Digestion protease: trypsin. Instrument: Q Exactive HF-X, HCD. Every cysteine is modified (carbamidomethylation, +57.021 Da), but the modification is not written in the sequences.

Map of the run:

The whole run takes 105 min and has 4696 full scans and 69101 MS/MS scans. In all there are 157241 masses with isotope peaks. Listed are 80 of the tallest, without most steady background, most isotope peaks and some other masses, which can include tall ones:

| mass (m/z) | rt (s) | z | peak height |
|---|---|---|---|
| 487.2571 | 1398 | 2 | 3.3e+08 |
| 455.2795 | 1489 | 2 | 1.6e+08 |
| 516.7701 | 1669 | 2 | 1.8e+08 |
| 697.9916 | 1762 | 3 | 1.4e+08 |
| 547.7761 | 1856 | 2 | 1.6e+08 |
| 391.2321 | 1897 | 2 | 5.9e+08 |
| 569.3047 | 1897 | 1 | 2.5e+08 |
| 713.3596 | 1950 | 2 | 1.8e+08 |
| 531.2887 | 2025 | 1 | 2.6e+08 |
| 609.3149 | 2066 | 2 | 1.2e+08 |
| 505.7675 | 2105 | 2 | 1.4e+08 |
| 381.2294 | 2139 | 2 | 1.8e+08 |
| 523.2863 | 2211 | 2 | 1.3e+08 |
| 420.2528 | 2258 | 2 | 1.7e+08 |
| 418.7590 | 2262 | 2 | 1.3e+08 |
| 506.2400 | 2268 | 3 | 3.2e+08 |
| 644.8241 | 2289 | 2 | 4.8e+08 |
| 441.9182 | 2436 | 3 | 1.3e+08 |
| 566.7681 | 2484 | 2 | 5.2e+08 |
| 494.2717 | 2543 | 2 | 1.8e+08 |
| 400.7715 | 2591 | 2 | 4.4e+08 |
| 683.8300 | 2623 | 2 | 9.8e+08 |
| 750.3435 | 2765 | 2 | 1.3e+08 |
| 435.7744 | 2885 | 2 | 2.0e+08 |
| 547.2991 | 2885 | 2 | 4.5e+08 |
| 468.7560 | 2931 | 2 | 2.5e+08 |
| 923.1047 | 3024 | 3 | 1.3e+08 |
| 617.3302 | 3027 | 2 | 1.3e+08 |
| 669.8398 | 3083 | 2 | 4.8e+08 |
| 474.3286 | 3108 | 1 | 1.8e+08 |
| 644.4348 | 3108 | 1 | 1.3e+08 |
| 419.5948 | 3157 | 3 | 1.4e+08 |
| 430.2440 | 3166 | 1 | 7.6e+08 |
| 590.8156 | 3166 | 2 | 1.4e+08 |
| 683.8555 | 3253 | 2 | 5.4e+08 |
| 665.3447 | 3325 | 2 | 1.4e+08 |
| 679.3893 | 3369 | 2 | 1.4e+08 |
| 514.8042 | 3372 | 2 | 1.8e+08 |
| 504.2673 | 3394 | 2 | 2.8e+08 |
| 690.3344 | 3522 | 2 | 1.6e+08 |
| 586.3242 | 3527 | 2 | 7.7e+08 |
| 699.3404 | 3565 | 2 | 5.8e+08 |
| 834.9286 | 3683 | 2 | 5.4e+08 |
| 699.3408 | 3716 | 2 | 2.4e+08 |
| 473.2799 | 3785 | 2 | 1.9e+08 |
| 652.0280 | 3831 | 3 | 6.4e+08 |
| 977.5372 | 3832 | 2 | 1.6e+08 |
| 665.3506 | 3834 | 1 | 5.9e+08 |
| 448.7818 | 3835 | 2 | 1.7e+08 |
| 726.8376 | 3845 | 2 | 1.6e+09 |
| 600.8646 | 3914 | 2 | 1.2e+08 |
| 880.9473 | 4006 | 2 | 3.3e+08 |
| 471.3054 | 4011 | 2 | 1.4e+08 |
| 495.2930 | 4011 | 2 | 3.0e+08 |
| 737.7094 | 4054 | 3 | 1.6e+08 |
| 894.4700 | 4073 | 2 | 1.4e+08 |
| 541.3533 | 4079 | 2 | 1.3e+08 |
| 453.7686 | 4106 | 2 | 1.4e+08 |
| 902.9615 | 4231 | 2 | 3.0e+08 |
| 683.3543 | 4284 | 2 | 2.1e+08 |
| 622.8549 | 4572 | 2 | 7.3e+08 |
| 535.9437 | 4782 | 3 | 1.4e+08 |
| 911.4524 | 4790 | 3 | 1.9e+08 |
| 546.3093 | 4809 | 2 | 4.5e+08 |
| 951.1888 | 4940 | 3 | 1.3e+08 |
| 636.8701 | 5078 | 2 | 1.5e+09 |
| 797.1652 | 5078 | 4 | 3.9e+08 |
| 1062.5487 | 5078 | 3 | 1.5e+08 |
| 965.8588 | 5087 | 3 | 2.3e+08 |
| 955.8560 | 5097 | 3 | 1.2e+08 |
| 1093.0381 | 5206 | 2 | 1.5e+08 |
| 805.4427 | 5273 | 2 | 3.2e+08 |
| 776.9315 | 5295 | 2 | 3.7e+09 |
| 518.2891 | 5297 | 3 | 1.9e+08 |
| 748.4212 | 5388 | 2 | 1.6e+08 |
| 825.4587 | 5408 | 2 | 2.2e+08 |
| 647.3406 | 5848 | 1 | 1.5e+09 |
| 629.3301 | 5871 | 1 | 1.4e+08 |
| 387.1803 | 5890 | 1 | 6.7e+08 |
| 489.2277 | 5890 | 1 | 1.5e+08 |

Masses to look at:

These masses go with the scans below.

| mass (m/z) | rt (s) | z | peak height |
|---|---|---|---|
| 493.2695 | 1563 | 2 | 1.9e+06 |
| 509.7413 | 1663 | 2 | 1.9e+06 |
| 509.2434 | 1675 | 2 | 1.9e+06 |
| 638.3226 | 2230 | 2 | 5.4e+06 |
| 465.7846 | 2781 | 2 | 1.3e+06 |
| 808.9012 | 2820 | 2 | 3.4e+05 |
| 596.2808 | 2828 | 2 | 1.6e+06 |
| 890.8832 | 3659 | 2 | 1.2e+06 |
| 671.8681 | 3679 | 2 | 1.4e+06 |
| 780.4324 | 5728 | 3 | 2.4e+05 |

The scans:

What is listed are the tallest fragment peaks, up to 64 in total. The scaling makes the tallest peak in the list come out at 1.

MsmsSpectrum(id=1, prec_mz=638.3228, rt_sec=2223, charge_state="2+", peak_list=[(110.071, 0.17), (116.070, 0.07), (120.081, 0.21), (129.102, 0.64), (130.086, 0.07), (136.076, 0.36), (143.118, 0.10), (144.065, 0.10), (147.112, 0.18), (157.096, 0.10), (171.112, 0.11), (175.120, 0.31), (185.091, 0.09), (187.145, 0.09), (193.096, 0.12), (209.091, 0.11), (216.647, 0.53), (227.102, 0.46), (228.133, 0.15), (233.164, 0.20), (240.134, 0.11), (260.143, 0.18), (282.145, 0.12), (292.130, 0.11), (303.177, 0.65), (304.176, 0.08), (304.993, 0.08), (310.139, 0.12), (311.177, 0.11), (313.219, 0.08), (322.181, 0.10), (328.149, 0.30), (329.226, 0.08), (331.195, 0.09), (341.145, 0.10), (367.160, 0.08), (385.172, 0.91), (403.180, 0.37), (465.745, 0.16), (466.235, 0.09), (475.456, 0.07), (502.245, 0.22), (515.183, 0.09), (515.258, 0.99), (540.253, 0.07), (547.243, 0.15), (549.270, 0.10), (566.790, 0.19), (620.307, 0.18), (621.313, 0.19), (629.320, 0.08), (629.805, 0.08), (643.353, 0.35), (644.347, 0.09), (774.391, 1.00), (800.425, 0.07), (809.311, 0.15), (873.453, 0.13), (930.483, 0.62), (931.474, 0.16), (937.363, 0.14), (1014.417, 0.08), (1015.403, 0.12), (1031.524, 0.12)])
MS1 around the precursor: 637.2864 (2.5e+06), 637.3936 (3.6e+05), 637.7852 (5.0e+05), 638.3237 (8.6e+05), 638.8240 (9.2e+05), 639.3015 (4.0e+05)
Candidate sequences:
1) [Acetyl]-TTTGVMKPDAGR (very strong, 99%)
Marked peaks: y1 (175.120); y3 (303.177); y5 (515.258); y6 (643.353); y6 2+ (322.181); y7 (774.391); y8 (873.453); y9 (930.483); y9 2+ (465.745); y10 (1031.524); y11 2+ (566.790); b1 (144.065); b4 (403.180); b5 (502.245); b2-H2O (227.102); b3-H2O (328.149); b4-H2O (385.172); a1 (116.070); precursor-H2O 2+ (629.320); precursor-NH3 2+ (629.805); GV-CO internal (129.102); GV internal (157.096); MK internal (260.143); PDAG internal (341.145)

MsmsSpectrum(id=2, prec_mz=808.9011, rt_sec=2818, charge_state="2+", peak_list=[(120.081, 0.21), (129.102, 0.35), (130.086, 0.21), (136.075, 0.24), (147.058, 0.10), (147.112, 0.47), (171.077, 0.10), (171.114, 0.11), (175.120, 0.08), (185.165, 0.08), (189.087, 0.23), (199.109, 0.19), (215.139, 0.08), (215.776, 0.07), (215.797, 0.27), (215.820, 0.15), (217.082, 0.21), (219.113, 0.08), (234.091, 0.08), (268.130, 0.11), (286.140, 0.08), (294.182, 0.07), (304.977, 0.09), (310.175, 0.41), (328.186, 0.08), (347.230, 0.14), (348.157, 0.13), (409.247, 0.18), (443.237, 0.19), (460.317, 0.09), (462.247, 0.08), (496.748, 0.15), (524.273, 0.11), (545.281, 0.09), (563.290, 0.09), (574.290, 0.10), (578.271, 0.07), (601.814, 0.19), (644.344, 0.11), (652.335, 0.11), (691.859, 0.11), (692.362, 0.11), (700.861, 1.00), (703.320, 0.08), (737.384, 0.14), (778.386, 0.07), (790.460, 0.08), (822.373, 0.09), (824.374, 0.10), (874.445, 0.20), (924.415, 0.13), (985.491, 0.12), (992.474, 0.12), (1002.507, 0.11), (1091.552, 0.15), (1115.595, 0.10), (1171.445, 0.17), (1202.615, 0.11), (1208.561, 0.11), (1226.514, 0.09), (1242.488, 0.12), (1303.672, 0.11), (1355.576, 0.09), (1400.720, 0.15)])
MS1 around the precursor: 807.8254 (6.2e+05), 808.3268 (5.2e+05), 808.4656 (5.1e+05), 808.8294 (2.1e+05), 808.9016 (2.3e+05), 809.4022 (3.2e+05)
Candidate sequences:
1) SEPTSLQHNVDVYK (very strong, 99%)
Marked peaks: y1 (147.112); y2 (310.175); y3 (409.247); y4 (524.273); y6 (737.384); y7 (874.445); y8 (1002.507); y9 (1115.595); y10 (1202.615); y10 2+ (601.814); y11 (1303.672); y11 2+ (652.335); y12 (1400.720); y12 2+ (700.861); b2 (217.082); b11 (1208.561); y1-H2O (129.102); y1-NH3 (130.086); y8-NH3 (985.491); y12-H2O 2+ (691.859); y12-NH3 2+ (692.362); a2 (189.087); a3 (286.140); PT-CO internal (171.114); PT internal (199.109); immonium Y (136.075)

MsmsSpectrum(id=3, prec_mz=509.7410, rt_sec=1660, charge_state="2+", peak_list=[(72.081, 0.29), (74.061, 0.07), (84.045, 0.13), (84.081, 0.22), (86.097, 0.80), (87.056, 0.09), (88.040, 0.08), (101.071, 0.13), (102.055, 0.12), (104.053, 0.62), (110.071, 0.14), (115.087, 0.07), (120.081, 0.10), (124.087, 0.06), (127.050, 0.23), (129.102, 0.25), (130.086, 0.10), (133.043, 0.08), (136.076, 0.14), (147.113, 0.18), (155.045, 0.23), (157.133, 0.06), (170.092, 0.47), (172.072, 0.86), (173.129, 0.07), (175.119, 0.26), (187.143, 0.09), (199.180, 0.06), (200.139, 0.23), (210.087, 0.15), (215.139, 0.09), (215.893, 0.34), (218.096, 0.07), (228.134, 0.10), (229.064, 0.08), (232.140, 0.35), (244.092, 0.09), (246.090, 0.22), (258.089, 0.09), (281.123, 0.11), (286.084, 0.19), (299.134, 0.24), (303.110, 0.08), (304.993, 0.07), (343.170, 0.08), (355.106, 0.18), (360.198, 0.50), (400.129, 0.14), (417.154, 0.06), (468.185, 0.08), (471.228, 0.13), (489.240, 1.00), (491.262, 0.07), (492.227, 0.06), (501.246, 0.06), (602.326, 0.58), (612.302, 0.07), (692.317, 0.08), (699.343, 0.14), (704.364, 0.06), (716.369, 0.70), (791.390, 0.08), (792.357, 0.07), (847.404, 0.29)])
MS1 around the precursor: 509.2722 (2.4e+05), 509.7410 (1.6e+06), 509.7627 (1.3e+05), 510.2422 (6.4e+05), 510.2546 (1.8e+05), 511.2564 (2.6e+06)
Candidate sequences:
1) GNMNIEQGR (very strong, 99%)
Marked peaks: y1 (175.119); y2 (232.140); y3 (360.198); y4 (489.240); y5 (602.326); y6 (716.369); y7 (847.404); b2 (172.072); b3 (303.110); b4 (417.154); y3-NH3 (343.170); y4-H2O (471.228); y6-NH3 (699.343); b2-NH3 (155.045); b3-NH3 (286.084); b4-NH3 (400.129); NI-CO internal (200.139); NM-CO internal (218.096); NI internal (228.134); NM internal (246.090); immonium E-H2O (84.045); immonium L/I (86.097); immonium N (87.056); immonium Q (101.071); immonium E (102.055); immonium M (104.053)

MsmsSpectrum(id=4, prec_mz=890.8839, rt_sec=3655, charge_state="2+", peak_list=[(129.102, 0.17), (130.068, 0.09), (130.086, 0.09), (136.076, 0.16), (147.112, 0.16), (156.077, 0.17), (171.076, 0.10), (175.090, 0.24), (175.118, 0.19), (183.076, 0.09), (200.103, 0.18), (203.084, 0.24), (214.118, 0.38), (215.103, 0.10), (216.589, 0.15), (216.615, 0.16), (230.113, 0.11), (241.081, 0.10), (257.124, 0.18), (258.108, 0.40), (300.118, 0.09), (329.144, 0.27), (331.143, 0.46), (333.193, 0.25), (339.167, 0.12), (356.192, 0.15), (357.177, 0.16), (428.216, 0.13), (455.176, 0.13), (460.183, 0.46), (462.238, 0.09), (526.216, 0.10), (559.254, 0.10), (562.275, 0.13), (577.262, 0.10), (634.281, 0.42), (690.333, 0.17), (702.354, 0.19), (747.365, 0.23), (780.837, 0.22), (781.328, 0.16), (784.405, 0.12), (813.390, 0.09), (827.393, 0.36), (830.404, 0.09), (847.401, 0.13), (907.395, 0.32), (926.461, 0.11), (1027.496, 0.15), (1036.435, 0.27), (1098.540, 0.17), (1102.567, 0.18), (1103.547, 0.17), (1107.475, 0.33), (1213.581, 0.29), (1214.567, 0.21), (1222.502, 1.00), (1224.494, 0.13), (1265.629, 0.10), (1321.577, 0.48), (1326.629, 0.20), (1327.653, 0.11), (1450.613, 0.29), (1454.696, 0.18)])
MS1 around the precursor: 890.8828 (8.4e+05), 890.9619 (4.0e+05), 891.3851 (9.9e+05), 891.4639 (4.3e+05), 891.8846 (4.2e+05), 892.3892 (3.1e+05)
Candidate sequences:
1) MAQEVDAECLGDEWK (very strong, 99%)
Marked peaks: y1 (147.112); y2 (333.193); y3 (462.238); y4 (577.262); y5 (634.281); y6 (747.365); y7 (907.395); y8 (1036.435); y9 (1107.475); y10 (1222.502); y11 (1321.577); y12 (1450.613); b2 (203.084); b3 (331.143); b4 (460.183); b5 (559.254); y1-H2O (129.102); y1-NH3 (130.086); y13-H2O 2+ (780.837); y13-NH3 2+ (781.328); a2 (175.090); AQ internal (200.103); VD internal (215.103); QE-CO internal (230.113); QE internal (258.108); AQE internal (329.144); QEV-H2O internal (339.167); QEV internal (357.177); AQEV internal (428.216)

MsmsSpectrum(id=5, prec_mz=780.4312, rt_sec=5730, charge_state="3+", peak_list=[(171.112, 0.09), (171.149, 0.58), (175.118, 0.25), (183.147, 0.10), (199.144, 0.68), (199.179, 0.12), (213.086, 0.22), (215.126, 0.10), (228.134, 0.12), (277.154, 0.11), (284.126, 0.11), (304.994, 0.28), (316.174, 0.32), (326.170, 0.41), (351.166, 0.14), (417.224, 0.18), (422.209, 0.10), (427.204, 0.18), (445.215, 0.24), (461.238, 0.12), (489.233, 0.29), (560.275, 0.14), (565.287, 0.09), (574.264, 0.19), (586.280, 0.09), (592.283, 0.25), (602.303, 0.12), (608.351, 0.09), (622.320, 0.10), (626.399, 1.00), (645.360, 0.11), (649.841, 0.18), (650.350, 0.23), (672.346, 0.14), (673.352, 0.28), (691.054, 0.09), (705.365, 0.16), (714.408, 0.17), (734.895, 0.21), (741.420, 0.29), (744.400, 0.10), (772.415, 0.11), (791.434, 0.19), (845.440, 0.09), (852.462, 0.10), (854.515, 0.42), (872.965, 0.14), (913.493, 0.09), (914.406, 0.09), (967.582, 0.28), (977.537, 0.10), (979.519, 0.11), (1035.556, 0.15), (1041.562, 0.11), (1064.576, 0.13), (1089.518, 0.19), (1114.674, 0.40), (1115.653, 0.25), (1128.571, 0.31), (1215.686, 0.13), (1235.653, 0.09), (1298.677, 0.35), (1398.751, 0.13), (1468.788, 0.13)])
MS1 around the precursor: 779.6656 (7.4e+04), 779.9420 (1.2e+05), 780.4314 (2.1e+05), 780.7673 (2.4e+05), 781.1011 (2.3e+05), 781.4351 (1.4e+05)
Candidate sequences:
1) VVAPDLYIAVGISGAIQHLAGM[Oxidation]K (very strong, 99%)
Marked peaks: y3 (351.166); y4 (422.209); y6 (672.346); y8 (913.493); y10 (1041.562); y11 (1128.571); y13 (1298.677); y13 2+ (649.841); y15 (1468.788); y15 2+ (734.895); y16 2+ (791.434); y17 2+ (872.965); y20 2+ (1035.556); b2 (199.144); y6-CH4SO (608.351); y11-CH4SO (1064.576); a2 (171.149); AVG internal (228.134); PDL internal (326.170); PDLY internal (489.233); PDLYIA internal (673.352)

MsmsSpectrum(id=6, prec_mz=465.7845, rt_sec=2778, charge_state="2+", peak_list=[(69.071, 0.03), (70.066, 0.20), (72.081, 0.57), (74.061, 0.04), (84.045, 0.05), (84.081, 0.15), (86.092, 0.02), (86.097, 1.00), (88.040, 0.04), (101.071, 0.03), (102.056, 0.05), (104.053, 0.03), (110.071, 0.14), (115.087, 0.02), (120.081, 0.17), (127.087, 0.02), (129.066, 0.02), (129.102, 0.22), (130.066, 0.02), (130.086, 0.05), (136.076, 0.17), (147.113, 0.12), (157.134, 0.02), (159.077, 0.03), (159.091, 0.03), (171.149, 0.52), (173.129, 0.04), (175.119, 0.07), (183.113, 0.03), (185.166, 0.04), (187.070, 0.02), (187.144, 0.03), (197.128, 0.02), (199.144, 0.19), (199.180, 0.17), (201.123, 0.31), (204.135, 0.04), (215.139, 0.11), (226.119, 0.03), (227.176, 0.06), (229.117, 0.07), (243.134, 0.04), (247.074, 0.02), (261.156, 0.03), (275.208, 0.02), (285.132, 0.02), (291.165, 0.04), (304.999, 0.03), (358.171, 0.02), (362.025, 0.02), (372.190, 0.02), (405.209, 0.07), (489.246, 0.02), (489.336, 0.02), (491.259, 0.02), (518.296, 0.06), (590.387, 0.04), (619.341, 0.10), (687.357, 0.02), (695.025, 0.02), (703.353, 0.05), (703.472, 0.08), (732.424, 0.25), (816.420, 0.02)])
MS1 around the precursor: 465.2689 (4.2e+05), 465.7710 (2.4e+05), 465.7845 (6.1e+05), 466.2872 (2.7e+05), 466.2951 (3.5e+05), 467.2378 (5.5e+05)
Candidate sequences:
1) VVLTLNSGK (very strong, 99%)
Marked peaks: y1 (147.113); y2 (204.135); y3 (291.165); y4 (405.209); y5 (518.296); y6 (619.341); y7 (732.424); b2 (199.144); y1-H2O (129.102); y1-NH3 (130.086); a2 (171.149); LT-CO internal (187.144); LT-H2O internal (197.128); LT internal (215.139); LNSG internal (372.190); immonium V (72.081); immonium T (74.061); immonium K-NH3 (84.081); immonium L/I (86.097)

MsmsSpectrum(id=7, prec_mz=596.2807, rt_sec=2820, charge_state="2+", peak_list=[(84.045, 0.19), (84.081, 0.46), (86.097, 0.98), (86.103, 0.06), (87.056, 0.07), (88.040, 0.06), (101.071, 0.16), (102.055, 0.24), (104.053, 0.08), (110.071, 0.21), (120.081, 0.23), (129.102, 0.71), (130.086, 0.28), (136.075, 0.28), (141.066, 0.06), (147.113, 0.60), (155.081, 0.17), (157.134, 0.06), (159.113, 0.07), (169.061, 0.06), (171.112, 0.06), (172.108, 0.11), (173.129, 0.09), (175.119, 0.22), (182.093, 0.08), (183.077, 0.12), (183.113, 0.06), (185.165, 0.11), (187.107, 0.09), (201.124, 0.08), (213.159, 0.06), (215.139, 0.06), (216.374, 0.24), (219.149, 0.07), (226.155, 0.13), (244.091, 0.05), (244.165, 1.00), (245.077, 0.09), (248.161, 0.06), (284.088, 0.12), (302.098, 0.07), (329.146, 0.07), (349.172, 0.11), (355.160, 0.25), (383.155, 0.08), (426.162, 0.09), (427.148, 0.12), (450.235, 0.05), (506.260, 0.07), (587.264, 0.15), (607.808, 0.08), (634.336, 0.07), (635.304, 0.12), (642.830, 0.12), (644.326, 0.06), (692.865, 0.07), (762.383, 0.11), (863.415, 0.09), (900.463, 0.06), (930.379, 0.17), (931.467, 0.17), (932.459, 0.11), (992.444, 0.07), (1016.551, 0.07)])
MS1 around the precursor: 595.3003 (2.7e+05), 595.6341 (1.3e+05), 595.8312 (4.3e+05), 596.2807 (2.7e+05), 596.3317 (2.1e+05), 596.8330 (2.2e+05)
Candidate sequences:
1) QAEDIQ[Deamidated]FDPK (very strong, 99%)
Marked peaks: y1 (147.113); y2 (244.165); y4 (506.260); y5 (635.304); y7 (863.415); y8 (992.444); b3 (329.146); y1-H2O (129.102); y1-NH3 (130.086); y2-H2O (226.155); b2-H2O (182.093); b2-NH3 (183.077); b4-H2O (426.162); b4-NH3 (427.148); b8-H2O (930.379); a1 (101.071); a2 (172.108); ED internal (245.077); immonium E-H2O (84.045); immonium K-NH3 (84.081); immonium L/I (86.097); immonium D (88.040); immonium E (102.055); immonium F (120.081)

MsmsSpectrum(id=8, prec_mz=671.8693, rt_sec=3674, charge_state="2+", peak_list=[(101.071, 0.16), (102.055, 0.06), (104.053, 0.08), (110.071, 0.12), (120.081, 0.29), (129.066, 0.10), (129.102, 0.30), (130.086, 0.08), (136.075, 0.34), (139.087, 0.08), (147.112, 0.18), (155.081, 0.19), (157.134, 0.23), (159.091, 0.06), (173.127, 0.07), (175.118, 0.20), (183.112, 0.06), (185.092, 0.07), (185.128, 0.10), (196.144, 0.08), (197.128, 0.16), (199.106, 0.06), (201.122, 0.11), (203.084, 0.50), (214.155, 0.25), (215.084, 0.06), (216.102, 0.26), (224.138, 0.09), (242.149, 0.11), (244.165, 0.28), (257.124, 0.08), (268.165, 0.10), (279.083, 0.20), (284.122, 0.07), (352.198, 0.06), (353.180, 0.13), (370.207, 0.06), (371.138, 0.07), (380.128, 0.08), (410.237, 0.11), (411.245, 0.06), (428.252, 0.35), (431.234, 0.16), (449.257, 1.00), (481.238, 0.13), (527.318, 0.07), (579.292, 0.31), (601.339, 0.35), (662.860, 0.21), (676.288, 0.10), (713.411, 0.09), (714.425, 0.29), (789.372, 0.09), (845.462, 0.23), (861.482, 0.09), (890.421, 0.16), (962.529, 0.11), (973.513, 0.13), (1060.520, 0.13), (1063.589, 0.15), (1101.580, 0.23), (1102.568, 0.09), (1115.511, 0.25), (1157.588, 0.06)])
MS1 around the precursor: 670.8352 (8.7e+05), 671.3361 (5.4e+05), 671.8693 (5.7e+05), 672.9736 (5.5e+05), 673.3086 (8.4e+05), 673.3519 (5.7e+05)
Candidate sequences:
1) QIQQMLGLGAGAR (very strong, 99%)
Marked peaks: y1 (175.118); y5 (431.234); y7 (601.339); y8 (714.425); y9 (845.462); y10 (973.513); y11 (1101.580); b2 (242.149); b3 (370.207); b2-H2O (224.138); b3-H2O (352.198); b3-NH3 (353.180); b4-NH3 (481.238); a1 (101.071); a2 (214.155); precursor-H2O 2+ (662.860); GAGA internal (257.124); immonium M (104.053)

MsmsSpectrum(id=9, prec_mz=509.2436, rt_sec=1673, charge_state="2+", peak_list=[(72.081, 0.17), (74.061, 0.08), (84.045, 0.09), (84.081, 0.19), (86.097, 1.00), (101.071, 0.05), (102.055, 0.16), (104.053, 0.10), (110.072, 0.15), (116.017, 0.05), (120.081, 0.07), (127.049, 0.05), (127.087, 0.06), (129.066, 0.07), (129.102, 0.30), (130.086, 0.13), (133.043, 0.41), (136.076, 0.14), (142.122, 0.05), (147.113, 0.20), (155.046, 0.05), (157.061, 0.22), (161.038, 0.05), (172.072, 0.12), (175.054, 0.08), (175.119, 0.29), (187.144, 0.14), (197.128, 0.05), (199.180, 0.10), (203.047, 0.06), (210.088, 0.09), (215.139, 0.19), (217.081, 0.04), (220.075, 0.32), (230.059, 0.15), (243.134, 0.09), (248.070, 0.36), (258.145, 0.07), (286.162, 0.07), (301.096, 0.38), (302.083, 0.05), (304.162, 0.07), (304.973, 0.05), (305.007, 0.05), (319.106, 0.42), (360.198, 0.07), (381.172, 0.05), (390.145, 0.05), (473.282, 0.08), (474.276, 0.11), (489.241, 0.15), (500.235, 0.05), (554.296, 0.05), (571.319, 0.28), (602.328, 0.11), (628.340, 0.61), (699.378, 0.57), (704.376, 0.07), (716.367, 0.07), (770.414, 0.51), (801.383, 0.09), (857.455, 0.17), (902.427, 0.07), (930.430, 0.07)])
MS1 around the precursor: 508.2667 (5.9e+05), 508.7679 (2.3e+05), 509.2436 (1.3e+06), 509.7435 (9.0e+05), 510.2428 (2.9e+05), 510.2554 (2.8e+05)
Candidate sequences:
1) CSAAGPGLER (very strong, 99%)
Marked peaks: y1 (175.119); y2 (304.162); y5 (571.319); y5 2+ (286.162); y6 (628.340); y7 (699.378); y8 (770.414); y9 (857.455); b2 (248.070); b3 (319.106); b4 (390.145); y5-NH3 (554.296); b2-H2O (230.059); b3-H2O (301.096); a1 (133.043); a2 (220.075); precursor-H2O 2+ (500.235); AG-CO internal (101.071); AG internal (129.066); LE-CO internal (215.139); LE internal (243.134); immonium E-H2O (84.045); immonium L/I (86.097); immonium E (102.055)

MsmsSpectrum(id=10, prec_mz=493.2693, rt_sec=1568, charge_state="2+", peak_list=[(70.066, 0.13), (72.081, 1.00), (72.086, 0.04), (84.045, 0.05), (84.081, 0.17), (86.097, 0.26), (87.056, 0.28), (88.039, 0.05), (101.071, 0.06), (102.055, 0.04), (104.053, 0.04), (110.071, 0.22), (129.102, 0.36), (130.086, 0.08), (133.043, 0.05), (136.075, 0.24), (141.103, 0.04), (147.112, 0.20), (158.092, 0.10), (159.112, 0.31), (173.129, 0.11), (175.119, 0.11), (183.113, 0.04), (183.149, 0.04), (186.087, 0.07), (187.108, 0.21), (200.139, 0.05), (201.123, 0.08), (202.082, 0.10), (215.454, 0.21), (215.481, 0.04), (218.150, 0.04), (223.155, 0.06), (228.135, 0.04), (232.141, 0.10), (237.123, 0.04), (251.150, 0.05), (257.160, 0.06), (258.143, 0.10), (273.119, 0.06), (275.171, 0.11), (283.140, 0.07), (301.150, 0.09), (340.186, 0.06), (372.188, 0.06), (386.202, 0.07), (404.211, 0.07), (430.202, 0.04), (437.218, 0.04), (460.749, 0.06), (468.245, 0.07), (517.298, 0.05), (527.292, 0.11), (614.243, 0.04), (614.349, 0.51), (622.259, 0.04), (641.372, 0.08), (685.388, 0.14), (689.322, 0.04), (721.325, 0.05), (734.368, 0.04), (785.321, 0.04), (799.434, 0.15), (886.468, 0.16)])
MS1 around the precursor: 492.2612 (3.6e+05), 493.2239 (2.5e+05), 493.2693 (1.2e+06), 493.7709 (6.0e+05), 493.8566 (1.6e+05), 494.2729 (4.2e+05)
Candidate sequences:
1) VSNAPLEQK (very strong, 99%)
Marked peaks: y1 (147.112); y2 (275.171); y3 (404.211); y4 (517.298); y5 (614.349); y6 (685.388); y7 (799.434); y8 (886.468); b2 (187.108); b3 (301.150); b4 (372.188); y1-H2O (129.102); y1-NH3 (130.086); y2-H2O (257.160); y2-NH3 (258.143); y3-H2O (386.202); b3-H2O (283.140); a2 (159.112); NA-CO internal (158.092); NA internal (186.087); SN internal (202.082); SNA internal (273.119); PLE internal (340.186); PLEQ internal (468.245); immonium P (70.066); immonium V (72.081); immonium E-H2O (84.045); immonium K-NH3 (84.081); immonium L/I (86.097); immonium N (87.056); immonium Q (101.071); immonium E (102.055)

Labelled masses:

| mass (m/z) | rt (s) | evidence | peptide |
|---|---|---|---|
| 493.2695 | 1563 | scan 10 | VSNAPLEQK |
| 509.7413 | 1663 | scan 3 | GNMNIEQGR |
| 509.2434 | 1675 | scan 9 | CSAAGPGLER |
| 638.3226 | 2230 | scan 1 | [Acetyl]-TTTGVMKPDAGR |
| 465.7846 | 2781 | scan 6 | VVLTLNSGK |
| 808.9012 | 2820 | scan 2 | SEPTSLQHNVDVYK |
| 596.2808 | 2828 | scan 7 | QAEDIQ[Deamidated]FDPK |
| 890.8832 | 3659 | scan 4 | MAQEVDAECLGDEWK |
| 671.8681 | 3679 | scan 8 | QIQQMLGLGAGAR |
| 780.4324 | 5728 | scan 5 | VVAPDLYIAVGISGAIQHLAGM[Oxidation]K |